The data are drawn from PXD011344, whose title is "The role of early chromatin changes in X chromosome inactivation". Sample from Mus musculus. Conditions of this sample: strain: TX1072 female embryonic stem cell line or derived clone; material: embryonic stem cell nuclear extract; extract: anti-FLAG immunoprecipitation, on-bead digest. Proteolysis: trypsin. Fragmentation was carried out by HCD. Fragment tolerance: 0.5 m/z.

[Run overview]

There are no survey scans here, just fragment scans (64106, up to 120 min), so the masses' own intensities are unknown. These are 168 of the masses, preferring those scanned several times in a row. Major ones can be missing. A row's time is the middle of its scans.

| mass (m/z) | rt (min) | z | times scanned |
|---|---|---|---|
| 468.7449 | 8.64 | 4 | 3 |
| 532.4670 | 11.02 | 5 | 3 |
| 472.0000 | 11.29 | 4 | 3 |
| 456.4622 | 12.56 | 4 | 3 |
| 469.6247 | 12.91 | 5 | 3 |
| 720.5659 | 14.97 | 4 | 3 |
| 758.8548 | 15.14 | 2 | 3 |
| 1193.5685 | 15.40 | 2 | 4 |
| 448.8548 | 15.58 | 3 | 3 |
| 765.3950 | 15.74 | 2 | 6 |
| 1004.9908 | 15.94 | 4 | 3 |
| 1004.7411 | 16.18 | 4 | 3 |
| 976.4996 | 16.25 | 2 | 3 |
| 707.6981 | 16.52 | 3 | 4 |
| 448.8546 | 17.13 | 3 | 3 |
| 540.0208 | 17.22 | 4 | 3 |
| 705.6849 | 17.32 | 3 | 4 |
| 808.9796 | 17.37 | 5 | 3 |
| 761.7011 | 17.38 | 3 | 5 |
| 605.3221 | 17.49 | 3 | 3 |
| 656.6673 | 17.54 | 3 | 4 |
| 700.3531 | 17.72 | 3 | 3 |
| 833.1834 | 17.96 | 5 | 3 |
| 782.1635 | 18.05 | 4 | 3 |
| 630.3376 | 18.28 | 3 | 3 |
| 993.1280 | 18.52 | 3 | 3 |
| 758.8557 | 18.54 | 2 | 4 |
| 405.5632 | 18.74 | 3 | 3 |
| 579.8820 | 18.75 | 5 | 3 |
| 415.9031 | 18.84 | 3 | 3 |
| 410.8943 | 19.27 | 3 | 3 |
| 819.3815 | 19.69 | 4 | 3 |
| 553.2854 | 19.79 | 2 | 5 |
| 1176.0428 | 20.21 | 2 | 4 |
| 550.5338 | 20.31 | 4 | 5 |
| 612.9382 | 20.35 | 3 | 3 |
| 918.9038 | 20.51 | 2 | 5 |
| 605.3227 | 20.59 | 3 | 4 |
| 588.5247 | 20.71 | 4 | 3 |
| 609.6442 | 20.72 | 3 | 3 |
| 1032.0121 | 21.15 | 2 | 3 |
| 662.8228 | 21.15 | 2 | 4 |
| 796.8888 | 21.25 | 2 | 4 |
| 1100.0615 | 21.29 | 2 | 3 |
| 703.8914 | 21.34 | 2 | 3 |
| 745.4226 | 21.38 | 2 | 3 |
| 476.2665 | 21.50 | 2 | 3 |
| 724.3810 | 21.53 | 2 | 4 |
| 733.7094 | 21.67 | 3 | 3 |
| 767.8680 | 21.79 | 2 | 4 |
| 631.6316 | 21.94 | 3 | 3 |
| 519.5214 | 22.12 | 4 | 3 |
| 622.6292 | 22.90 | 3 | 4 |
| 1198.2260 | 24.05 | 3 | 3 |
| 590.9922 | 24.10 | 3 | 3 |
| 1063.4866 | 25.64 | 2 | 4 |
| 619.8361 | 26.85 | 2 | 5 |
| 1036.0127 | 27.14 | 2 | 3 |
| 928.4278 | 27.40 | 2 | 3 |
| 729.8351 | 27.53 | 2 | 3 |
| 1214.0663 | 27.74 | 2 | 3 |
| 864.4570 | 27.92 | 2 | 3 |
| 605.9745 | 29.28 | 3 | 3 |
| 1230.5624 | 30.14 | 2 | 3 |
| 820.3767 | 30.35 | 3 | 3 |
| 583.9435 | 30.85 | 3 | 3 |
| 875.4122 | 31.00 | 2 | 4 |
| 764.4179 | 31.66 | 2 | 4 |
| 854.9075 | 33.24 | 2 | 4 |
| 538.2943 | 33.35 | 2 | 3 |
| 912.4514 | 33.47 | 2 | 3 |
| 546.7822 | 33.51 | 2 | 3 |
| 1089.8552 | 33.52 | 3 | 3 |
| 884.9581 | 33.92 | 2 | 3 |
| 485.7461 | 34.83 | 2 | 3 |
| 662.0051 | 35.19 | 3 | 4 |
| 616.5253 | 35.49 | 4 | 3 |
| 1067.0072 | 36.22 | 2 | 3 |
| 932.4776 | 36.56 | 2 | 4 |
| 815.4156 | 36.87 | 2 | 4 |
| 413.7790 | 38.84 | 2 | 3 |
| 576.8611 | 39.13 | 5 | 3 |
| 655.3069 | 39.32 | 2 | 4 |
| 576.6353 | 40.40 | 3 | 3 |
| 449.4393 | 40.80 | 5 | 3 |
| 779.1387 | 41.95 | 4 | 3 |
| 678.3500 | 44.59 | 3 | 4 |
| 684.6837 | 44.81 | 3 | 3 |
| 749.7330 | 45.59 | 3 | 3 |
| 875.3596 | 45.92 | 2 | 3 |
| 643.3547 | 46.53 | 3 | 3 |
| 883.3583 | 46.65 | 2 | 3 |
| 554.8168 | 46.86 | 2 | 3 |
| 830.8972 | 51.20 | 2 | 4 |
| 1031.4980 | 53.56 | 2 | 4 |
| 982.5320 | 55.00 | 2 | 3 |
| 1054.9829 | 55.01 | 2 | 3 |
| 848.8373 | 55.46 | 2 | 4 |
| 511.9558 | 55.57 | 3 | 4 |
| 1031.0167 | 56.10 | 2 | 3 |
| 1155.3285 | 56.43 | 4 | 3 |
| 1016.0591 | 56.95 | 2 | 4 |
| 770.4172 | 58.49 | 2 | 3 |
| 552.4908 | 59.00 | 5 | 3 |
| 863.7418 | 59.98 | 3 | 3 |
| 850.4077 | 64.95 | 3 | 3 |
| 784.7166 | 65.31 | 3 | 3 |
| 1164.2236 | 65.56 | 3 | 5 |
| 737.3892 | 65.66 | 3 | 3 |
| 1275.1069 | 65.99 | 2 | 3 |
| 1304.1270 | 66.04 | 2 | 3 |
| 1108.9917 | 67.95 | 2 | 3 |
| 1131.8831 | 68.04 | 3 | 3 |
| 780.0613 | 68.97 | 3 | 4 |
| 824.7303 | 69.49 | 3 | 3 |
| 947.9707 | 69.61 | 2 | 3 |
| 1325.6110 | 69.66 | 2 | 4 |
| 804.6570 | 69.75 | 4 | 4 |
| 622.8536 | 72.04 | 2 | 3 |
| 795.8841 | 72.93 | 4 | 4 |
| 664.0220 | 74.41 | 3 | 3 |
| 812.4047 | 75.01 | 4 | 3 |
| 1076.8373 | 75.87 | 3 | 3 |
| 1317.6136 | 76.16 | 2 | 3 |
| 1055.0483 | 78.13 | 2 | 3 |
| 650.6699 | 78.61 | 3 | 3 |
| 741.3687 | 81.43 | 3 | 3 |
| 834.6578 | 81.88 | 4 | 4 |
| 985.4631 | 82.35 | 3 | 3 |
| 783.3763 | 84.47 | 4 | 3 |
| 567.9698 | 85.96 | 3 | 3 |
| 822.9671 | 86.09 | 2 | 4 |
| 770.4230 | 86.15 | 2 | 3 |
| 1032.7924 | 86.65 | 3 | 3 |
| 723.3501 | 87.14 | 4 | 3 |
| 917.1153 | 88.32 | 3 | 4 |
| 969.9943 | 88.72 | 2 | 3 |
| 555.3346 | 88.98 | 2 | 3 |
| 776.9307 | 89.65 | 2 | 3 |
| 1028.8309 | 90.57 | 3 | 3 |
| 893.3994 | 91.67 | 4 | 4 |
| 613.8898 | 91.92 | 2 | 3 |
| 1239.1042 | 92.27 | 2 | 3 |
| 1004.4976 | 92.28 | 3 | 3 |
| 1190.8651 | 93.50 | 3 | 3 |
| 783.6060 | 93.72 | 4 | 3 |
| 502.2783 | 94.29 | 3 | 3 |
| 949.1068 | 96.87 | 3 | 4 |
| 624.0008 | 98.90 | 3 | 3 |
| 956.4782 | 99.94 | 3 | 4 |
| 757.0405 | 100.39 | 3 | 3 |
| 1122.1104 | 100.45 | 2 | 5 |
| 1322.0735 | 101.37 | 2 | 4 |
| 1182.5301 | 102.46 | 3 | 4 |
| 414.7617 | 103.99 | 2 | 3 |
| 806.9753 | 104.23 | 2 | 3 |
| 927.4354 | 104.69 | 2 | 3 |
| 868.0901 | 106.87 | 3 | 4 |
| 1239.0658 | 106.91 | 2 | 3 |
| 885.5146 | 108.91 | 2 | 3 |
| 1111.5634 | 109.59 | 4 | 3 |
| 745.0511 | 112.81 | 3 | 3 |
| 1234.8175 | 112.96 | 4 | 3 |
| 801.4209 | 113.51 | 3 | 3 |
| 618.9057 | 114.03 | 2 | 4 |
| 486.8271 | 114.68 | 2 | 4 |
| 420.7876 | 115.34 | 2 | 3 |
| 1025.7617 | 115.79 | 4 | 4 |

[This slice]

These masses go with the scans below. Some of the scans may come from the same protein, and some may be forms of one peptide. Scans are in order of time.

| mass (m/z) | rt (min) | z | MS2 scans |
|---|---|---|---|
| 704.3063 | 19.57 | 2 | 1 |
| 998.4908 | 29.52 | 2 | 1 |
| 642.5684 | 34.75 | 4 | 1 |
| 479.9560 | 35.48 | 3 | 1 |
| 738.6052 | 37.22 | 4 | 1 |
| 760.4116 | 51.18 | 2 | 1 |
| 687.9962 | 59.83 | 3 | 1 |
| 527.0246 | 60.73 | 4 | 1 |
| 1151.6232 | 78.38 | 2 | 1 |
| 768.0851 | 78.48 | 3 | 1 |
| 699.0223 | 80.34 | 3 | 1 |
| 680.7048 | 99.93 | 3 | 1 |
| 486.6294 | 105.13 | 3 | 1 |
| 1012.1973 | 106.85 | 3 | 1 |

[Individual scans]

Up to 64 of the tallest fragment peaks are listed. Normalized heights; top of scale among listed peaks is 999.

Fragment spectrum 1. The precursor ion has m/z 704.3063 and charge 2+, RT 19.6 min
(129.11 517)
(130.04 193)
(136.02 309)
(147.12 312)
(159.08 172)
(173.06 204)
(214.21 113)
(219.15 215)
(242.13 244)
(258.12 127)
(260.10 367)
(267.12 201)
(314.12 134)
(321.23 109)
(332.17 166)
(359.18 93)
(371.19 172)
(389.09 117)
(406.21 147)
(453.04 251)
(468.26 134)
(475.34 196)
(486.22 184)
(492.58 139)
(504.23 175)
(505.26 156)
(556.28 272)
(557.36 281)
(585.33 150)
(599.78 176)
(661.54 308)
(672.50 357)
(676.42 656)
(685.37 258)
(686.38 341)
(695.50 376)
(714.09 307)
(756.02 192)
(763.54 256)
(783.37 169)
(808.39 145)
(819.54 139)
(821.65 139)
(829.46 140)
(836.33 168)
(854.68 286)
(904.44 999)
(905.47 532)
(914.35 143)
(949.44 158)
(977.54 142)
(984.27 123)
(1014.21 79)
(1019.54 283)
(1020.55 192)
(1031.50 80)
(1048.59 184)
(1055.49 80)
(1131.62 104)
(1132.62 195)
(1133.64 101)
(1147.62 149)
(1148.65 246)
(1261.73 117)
Candidate: DGSEDPSTNVMQK 99%
From: Nonsense-mediated mRNA decay factor SMG9 (Smg9, Q9DB90)
Explained peaks: 129.11 y1-18, 147.12 y1, 173.06 b2, 242.13 b3-18, 258.12 y2-17, 260.10 b3, 371.19 b4-18, 389.09 b4, 406.21 y3, 486.22 b5-18, 504.23 b5, 505.26 y4, 695.50 precursor-18(2+), 904.44 y8, 905.47 y8 isotope, 1019.54 y9, 1020.55 y9 isotope, 1148.65 y10

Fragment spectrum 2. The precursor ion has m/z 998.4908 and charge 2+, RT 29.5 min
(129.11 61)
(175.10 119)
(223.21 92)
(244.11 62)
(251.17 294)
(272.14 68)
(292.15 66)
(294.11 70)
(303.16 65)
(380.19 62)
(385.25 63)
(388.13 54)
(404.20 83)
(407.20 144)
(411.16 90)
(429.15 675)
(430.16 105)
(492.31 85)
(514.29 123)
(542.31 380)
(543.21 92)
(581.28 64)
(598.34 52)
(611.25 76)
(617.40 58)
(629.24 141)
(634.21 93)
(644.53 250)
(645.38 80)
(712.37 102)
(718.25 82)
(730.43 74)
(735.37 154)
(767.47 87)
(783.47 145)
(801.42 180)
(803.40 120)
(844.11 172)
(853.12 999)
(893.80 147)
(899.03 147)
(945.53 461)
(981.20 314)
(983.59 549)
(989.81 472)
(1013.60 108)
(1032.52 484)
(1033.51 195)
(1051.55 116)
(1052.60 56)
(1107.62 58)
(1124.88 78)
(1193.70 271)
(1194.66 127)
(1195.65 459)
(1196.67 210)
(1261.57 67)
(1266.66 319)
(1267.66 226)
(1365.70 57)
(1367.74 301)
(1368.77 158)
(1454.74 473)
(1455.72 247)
Candidate: YQHLSTAYSPITTETQR 99%
From: Dedicator of cytokinesis protein 6 (Dock6, Q8VDR9)
Explained peaks: 175.10 y1, 292.15 b2, 303.16 y2, 404.20 y3, 411.16 b3-18, 429.15 b3, 430.16 b3 isotope, 514.29 a4, 542.31 b4, 543.21 b4 isotope, 598.34 y10(2+), 611.25 b5-18, 617.40 y5-17, 629.24 b5, 634.21 y5 or y11(2+), 712.37 b6-18, 730.43 b6, 735.37 y6, 783.47 b7-18, 801.42 b7, 844.11 y15-18(2+), 853.12 y15(2+), 945.53 y8, 989.81 precursor-18(2+), 1032.52 y9, 1051.55 b9, 1052.60 b9 isotope, 1195.65 y10, 1196.67 y10 isotope, 1261.57 b11, 1266.66 y11, 1267.66 y11 isotope, 1367.74 y12, 1368.77 y12 isotope, 1454.74 y13, 1455.72 y13 isotope

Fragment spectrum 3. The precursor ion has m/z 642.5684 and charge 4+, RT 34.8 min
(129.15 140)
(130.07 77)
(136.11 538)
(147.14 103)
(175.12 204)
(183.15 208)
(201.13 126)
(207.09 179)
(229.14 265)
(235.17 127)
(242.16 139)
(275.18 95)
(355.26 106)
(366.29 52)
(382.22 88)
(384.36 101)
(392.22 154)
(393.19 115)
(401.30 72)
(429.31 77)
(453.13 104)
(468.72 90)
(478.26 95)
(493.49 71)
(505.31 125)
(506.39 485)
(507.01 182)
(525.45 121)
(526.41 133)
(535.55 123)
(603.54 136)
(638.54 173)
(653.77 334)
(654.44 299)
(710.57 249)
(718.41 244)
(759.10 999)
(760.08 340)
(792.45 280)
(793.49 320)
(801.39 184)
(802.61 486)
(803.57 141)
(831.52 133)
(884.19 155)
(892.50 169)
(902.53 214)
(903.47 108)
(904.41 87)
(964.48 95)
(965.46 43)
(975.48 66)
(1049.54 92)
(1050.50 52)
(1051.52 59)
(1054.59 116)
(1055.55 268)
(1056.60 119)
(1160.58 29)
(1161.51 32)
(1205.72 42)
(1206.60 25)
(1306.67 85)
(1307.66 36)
Against scan 2, this peptide measures about 571.28 Da heavier. Shared peaks include that scan's b3, b7 and b9. Moved by the same mass, divided by the ion's charge: that scan's y3 to 975.48 (y7 here), y6 to 1306.67 (y10 here), y10(2+) to 884.19 (y14(2+) here).
Candidate: YQHLSTAYSPITTETQREWQK 99%
From: Dedicator of cytokinesis protein 6 (Dock6, Q8VDR9)
Explained peaks: 129.15 y1-18, 136.11 imm Y, 147.14 y1, 275.18 y2, 429.31 b3, 506.39 y12(3+), 526.41 b9(2+), 535.55 y13(3+), 603.54 y9(2+), 653.77 y10(2+), 710.57 y11(2+), 759.10 y12(2+), 793.49 y13-18(2+), 801.39 b7, 802.61 y13(2+), 884.19 y14(2+), 902.53 b16-18(2+), 964.48 b8, 965.46 b8 isotope, 975.48 y7, 1051.52 b9, 1205.72 y9, 1206.60 y9 isotope, 1306.67 y10, 1307.66 y10 isotope

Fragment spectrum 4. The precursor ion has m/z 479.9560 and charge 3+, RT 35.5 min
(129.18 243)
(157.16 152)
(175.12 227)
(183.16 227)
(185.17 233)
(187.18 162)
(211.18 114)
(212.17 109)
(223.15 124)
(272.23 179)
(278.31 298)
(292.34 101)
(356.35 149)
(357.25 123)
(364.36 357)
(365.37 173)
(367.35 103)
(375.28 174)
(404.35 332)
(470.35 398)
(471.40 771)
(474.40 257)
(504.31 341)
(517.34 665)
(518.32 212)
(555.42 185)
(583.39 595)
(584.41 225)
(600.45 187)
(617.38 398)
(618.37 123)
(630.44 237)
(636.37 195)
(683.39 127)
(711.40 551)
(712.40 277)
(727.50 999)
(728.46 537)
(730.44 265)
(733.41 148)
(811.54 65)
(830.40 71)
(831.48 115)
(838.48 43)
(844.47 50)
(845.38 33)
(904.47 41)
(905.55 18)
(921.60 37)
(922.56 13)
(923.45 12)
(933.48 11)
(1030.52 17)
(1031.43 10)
Candidate: LREALQPLLTQR 99%
From: Dedicator of cytokinesis protein 6 (Dock6, Q8VDR9)
Explained peaks: 157.16 y1-18, 175.12 y1, 292.34 b5(2+), 356.35 b6(2+), 364.36 y6(2+), 404.35 y3, 470.35 b4, 517.34 y4, 518.32 y4 isotope, 555.42 a5, 583.39 b5, 584.41 b5 isotope, 630.44 y5, 711.40 b6, 712.40 b6 isotope, 727.50 y6, 728.46 y6 isotope, 838.48 y7-17, 904.47 b8-17, 905.55 b8-17 isotope, 921.60 b8, 922.56 b8 isotope

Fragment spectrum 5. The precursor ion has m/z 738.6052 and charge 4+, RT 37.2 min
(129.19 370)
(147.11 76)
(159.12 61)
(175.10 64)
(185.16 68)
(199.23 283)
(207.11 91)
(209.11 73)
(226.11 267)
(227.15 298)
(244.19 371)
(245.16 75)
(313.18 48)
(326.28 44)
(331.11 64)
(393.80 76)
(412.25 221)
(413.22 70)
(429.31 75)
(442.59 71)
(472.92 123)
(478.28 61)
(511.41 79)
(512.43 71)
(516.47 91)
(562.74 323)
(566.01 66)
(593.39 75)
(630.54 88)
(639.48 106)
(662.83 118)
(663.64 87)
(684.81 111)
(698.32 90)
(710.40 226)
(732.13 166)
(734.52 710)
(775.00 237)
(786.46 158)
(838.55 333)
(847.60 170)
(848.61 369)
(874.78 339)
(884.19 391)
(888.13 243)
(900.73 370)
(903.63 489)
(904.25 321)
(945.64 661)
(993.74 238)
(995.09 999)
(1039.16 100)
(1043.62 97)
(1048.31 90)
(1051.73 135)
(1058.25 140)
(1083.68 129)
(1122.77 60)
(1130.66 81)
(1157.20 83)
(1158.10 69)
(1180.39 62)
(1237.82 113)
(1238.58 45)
Candidate: DKSFDDEESVDGNRPSSAASAFKVPAPK 99%
From: Isoform 2 of CLIP-associating protein 2 (Clasp2, Q8BRT1-5) (or a close relative)
Explained peaks: 129.19 y1-18, 147.11 y1, 226.11 b2-18 or y2-18, 227.15 b2-17 or y2-17, 244.19 y2, 313.18 b3-18, 331.11 b3, 393.80 y7(2+), 412.25 y4, 413.22 y4 isotope, 429.31 y8(2+), 472.92 y9(2+), 478.28 b4, 511.41 y5, 562.74 y17(3+), 593.39 b5, 639.48 y6, 662.83 b12(2+) or y20(3+), 786.46 y7, 847.60 b24(3+), 874.78 y25(3+), 900.73 y18(2+), 903.63 y26(3+) or b26(3+), 993.74 y20(2+), 1039.16 b20-18(2+), 1048.31 b20(2+), 1058.25 y21(2+), 1083.68 b21(2+), 1122.77 y22(2+), 1157.20 b22(2+), 1180.39 y23(2+), 1237.82 y24(2+)

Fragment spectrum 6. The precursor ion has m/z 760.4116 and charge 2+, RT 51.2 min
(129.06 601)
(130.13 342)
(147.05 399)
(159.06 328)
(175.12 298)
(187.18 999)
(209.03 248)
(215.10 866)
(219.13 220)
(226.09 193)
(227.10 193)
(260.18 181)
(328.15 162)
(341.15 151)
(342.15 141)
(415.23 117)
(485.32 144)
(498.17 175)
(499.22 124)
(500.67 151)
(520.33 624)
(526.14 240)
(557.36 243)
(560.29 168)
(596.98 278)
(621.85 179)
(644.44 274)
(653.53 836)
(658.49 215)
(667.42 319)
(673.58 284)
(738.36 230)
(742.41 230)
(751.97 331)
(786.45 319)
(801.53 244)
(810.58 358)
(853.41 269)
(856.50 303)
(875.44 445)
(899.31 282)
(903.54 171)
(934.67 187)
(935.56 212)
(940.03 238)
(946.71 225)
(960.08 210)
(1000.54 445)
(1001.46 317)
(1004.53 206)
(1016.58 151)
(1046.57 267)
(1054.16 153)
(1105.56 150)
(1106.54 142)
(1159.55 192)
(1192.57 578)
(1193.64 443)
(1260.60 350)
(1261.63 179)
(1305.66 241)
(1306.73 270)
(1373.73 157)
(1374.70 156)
Candidate: TLLSTEHAFPYIK 99%
From: Dedicator of cytokinesis protein 6 (Dock6, Q8VDR9)
Explained peaks: 129.06 y1-18, 147.05 y1, 187.18 a2, 215.10 b2, 260.18 y2, 328.15 b3, 415.23 b4, 498.17 b5-18, 520.33 y4, 596.98 y10(2+), 644.44 y11-18(2+), 653.53 y11(2+), 667.42 y5, 738.36 y6, 853.41 b8, 875.44 y7, 1000.54 b9, 1001.46 b9 isotope, 1004.53 y8, 1105.56 y9, 1192.57 y10, 1193.64 y10 isotope, 1260.60 b11, 1261.63 b11 isotope, 1305.66 y11, 1373.73 b12, 1374.70 b12 isotope

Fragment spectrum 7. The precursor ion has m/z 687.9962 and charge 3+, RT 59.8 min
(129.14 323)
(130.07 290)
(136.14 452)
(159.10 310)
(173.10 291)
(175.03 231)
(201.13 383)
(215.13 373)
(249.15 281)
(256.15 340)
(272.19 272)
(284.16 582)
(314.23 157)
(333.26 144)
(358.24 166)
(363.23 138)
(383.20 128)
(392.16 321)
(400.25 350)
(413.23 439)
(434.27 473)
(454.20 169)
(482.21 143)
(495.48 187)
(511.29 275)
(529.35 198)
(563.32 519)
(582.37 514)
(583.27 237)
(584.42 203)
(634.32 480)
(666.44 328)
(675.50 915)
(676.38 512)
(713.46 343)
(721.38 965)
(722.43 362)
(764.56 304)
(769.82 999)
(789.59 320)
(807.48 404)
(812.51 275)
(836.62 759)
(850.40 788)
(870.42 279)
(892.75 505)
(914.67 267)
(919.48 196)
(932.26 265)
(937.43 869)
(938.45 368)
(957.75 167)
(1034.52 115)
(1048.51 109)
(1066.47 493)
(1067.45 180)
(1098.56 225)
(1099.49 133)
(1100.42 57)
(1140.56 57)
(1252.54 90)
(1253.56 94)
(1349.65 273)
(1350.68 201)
Candidate: ELASQALPWESESAETTGR 99%
From: Protein scribble homolog (Scrib, Q80U72)
Explained peaks: 159.10 imm W, 175.03 y1, 215.13 a2, 314.23 b3, 333.26 y3, 383.20 b4-18, 434.27 y4, 511.29 b5-18, 529.35 b5, 563.32 y5, 634.32 y6, 675.50 y12(2+), 713.46 b7, 721.38 y7, 722.43 y7 isotope, 850.40 y8, 919.48 y9-18, 937.43 y9, 938.45 y9 isotope, 1048.51 y10-18, 1066.47 y10, 1067.45 y10 isotope, 1252.54 y11, 1349.65 y12, 1350.68 y12 isotope

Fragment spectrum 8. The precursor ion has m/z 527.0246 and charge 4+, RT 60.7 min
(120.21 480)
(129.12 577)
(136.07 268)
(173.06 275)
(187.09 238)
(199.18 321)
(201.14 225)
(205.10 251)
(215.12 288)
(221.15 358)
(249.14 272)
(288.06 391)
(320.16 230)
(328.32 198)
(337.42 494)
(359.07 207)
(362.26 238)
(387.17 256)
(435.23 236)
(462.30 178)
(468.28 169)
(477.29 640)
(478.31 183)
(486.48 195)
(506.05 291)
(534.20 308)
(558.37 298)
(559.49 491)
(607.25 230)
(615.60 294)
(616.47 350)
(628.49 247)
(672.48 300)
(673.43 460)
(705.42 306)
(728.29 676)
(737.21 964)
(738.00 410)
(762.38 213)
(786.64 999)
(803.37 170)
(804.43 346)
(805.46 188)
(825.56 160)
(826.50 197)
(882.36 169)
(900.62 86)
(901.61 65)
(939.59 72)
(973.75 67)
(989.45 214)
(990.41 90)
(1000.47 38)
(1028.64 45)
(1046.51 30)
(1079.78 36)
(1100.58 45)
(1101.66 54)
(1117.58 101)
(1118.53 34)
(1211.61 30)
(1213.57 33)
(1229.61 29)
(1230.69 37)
Candidate: FGDDVVEIIKDSNPVDKSK 99%
From: Dedicator of cytokinesis protein 6 (Dock6, Q8VDR9)
Explained peaks: 120.21 imm F, 129.12 y1-18, 187.09 b2-18, 205.10 b2, 320.16 b3, 337.42 y6(2+), 362.26 y3, 435.23 b4, 477.29 y4, 478.31 y4 isotope, 534.20 b5, 558.37 y5-18, 559.49 y10(2+), 672.48 y12(2+), 673.43 y6, 737.21 y13(2+), 762.38 b7, 786.64 y14(2+), 989.45 y9, 990.41 y9 isotope, 1100.58 y10-17, 1117.58 y10, 1118.53 y10 isotope, 1230.69 y11

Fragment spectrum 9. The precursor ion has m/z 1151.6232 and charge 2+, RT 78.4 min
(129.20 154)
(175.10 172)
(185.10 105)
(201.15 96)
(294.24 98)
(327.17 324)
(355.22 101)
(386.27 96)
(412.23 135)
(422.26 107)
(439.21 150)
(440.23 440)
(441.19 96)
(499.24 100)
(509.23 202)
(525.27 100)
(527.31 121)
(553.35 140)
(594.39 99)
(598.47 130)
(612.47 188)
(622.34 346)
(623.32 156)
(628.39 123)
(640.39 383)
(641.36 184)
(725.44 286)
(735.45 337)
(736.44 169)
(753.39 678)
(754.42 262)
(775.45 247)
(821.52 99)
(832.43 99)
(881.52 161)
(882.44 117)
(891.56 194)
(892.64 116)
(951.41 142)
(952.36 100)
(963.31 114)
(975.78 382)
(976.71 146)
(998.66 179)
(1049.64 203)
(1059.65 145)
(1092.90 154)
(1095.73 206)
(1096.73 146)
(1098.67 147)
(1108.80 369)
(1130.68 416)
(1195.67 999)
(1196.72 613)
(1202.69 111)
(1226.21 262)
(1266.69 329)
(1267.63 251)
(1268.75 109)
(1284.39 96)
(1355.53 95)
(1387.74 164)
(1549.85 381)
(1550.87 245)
Candidate: LPGGDLSLPGEAPPATVQAATLAR 90%
From: Dedicator of cytokinesis protein 6 (Dock6, Q8VDR9)
Explained peaks: 175.10 y1, 412.23 a5, 422.26 b5-18, 440.23 b5, 441.19 b5 isotope, 525.27 a6, 553.35 b6, 598.47 y12(2+), 622.34 b7-18, 623.32 b7-18 isotope, 640.39 b7, 641.36 b7 isotope, 725.44 a8, 735.45 b8-18, 736.44 b8-18 isotope, 753.39 b8, 754.42 b8 isotope, 775.45 y16(2+), 832.43 b9-18, 1098.67 y11, 1195.67 y12, 1196.72 y12 isotope, 1266.69 y13, 1267.63 y13 isotope, 1549.85 y16, 1550.87 y16 isotope

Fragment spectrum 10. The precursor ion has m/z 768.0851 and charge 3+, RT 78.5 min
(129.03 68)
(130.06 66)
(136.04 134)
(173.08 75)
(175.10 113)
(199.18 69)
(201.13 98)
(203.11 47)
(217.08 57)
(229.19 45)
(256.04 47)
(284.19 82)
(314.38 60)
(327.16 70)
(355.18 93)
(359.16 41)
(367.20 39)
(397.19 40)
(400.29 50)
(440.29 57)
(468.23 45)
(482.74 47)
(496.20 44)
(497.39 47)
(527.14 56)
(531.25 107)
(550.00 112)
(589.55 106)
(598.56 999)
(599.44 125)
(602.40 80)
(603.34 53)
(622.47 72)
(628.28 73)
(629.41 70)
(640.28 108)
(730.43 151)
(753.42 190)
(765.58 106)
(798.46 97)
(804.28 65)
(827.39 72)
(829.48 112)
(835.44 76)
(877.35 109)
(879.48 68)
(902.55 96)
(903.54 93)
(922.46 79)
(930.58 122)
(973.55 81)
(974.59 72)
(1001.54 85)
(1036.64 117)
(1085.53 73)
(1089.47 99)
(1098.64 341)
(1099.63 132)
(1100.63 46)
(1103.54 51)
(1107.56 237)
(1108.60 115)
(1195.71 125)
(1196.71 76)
The same neutral mass as scan 9, at another charge and at about the same time. Shared peaks include scan 9's b5, b7, b8, y1, y11, y12 and y12(2+).
Candidate: LPGGDLSLPGEAPPATVQAATLAR 99%
From: Dedicator of cytokinesis protein 6 (Dock6, Q8VDR9)
Explained peaks: 175.10 y1, 229.19 y2-17, 359.16 y3, 440.29 b5, 531.25 y5, 550.00 y11(2+), 589.55 y12-18(2+), 598.56 y12(2+), 602.40 y6, 640.28 b7, 730.43 y7, 753.42 b8, 829.48 y8, 879.48 a10, 930.58 y9, 1001.54 y10, 1036.64 b11, 1089.47 b12-18, 1098.64 y11, 1099.63 y11 isotope, 1107.56 b12, 1108.60 b12 isotope, 1195.71 y12, 1196.71 y12 isotope

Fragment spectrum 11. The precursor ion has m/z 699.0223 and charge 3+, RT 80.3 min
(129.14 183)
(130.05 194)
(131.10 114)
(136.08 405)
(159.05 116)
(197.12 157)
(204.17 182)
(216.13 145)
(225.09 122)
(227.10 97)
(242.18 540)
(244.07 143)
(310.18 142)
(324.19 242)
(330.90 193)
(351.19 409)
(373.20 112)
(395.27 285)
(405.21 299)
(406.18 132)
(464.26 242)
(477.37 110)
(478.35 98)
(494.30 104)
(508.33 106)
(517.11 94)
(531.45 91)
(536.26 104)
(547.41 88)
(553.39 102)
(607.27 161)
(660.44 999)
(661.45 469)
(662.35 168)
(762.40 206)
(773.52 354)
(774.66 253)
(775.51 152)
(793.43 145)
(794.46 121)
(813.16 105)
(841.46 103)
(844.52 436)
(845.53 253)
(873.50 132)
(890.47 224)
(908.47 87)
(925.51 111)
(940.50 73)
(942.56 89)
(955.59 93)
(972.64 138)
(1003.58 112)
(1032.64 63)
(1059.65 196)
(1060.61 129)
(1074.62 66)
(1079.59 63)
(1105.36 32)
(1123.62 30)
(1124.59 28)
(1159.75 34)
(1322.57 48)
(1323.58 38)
Candidate: IQYMAGEDQSQALPVIFGK 99%
From: Dedicator of cytokinesis protein 6 (Dock6, Q8VDR9)
Explained peaks: 129.14 y1-18, 136.08 imm Y, 204.17 y2, 225.09 b2-17, 242.18 b2, 330.90 y6(2+), 351.19 y3, 405.21 b3, 464.26 y4, 536.26 b4, 553.39 b10-18(2+), 607.27 b5, 660.44 y6, 661.45 y6 isotope, 773.52 y7, 793.43 b7, 844.52 y8, 845.53 y8 isotope, 890.47 b8-18, 908.47 b8, 955.59 y9-17, 972.64 y9, 1059.65 y10, 1060.61 y10 isotope, 1105.36 b10-18, 1123.62 b10, 1322.57 b12, 1323.58 b12 isotope

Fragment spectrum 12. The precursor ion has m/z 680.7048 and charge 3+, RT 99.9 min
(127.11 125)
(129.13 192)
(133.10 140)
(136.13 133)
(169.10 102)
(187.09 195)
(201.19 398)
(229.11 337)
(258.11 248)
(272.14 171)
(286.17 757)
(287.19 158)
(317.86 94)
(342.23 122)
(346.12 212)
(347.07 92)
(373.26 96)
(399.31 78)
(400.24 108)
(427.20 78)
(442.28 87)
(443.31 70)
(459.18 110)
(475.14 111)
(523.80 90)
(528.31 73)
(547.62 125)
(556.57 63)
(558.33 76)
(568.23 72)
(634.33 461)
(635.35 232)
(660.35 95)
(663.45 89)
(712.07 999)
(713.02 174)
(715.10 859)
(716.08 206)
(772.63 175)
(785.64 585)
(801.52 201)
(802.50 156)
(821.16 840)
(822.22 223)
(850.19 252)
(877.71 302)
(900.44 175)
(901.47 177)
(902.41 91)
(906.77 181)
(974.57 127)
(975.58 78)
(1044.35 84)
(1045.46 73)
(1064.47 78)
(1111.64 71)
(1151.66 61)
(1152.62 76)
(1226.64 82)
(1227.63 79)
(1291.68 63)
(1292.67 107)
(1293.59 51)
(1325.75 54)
Candidate: DLIEFPVDDLELLKQPR 99%
From: Dedicator of cytokinesis protein 6 (Dock6, Q8VDR9)
Explained peaks: 201.19 a2, 229.11 b2, 272.14 y2, 342.23 b3, 400.24 y3, 442.28 y7(2+), 475.14 y12(3+), 528.31 y4, 556.57 y9(2+), 663.45 y11(2+), 712.07 y12(2+), 715.10 b6, 716.08 b6 isotope, 785.64 y13(2+), 821.16 b14(2+), 850.19 y14(2+), 906.77 y15(2+), 1044.35 b9, 1111.64 y9, 1226.64 y10, 1227.63 y10 isotope, 1325.75 y11

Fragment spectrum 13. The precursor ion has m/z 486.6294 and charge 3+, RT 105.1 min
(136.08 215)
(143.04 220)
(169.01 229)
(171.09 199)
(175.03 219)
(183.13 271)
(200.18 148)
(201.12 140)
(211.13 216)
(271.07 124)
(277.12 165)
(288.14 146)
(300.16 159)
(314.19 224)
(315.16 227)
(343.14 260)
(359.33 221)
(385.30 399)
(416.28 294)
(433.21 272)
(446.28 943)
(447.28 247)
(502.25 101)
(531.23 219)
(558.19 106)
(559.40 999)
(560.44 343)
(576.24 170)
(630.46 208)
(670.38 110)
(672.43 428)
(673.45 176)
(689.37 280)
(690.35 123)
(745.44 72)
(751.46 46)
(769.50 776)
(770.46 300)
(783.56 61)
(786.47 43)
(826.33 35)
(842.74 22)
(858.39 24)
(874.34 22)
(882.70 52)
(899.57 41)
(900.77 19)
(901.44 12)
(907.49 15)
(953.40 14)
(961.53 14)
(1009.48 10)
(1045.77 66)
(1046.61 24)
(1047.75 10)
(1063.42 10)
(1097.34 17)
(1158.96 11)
Candidate: VAELYLPLLSLAR 99%
From: Dedicator of cytokinesis protein 6 (Dock6, Q8VDR9)
Explained peaks: 136.08 imm Y, 143.04 a2, 171.09 b2, 175.03 y1, 300.16 b3, 359.33 y3, 385.30 y7(2+), 446.28 y4, 447.28 y4 isotope, 559.40 y5, 560.44 y5 isotope, 576.24 b5, 672.43 y6, 673.45 y6 isotope, 689.37 b6, 690.35 b6 isotope, 751.46 y7-18, 769.50 y7, 770.46 y7 isotope, 786.47 b7, 882.70 y8, 899.57 b8, 1045.77 y9, 1046.61 y9 isotope

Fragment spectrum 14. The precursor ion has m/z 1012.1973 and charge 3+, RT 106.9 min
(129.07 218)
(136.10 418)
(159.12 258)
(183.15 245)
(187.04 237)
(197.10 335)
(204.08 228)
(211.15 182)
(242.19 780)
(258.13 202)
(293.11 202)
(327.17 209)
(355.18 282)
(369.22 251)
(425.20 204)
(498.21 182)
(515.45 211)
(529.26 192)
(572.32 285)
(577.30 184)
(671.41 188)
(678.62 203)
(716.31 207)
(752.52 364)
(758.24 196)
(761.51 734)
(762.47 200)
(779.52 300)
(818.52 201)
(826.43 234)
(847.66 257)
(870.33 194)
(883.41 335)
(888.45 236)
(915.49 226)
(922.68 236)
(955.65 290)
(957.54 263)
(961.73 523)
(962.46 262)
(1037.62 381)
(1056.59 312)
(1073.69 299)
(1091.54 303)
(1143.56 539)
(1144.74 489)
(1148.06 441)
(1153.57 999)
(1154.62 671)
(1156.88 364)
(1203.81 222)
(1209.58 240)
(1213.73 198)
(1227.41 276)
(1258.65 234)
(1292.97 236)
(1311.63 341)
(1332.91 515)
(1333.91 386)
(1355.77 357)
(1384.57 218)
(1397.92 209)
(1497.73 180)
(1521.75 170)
Candidate: LQAGEELLLCLGTPGAIPDLEDDPSRLAK 90%
From: Isoform 2 of CLIP-associating protein 2 (Clasp2, Q8BRT1-5) (or a close relative)
Explained peaks: 129.07 y1-18, 242.19 b2, 572.32 y10(2+), 671.41 y6, 678.62 y12(2+), 826.43 a8, 847.66 y16(2+), 1091.54 y21(2+), 1143.56 y10, 1144.74 y10 isotope, 1148.06 y22(2+), 1258.65 y11, 1355.77 y12

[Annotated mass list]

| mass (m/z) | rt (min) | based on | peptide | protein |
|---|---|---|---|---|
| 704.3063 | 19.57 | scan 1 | DGSEDPSTNVMQK | Smg9 |
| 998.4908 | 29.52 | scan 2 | YQHLSTAYSPITTETQR | Dock6 |
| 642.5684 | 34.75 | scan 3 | YQHLSTAYSPITTETQREWQK | Dock6 |
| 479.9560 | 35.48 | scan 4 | LREALQPLLTQR | Dock6 |
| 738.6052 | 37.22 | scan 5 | DKSFDDEESVDGNRPSSAASAFKVPAPK | Clasp2 (or a close relative) |
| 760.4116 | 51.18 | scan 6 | TLLSTEHAFPYIK | Dock6 |
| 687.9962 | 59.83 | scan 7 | ELASQALPWESESAETTGR | Scrib |
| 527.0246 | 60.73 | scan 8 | FGDDVVEIIKDSNPVDKSK | Dock6 |
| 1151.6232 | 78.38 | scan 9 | LPGGDLSLPGEAPPATVQAATLAR | Dock6 |
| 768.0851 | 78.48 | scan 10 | LPGGDLSLPGEAPPATVQAATLAR | Dock6 |
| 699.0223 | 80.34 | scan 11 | IQYMAGEDQSQALPVIFGK | Dock6 |
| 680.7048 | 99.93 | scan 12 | DLIEFPVDDLELLKQPR | Dock6 |
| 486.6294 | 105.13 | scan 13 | VAELYLPLLSLAR | Dock6 |
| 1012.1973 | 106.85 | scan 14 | LQAGEELLLCLGTPGAIPDLEDDPSRLAK | Clasp2 (or a close relative) |

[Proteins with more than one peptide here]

- Scans 2, 3, 4, 6, 8, 9, 10, 11, 12 and 13: 9 peptides of Dedicator of cytokinesis protein 6 (Dock6, Q8VDR9). These scans cover residues 74-90, 127-147, 572-590, 840-863, 1194-1206, 1827-1845, 1907-1919 and 2043-2054 of its 2080 residues.
- Scans 5 and 14: 2 peptides of Isoform 2 of CLIP-associating protein 2 (Clasp2, Q8BRT1-5). These scans cover residues 22-50 and 239-266 of its 600 residues. Each could also come from a close relative.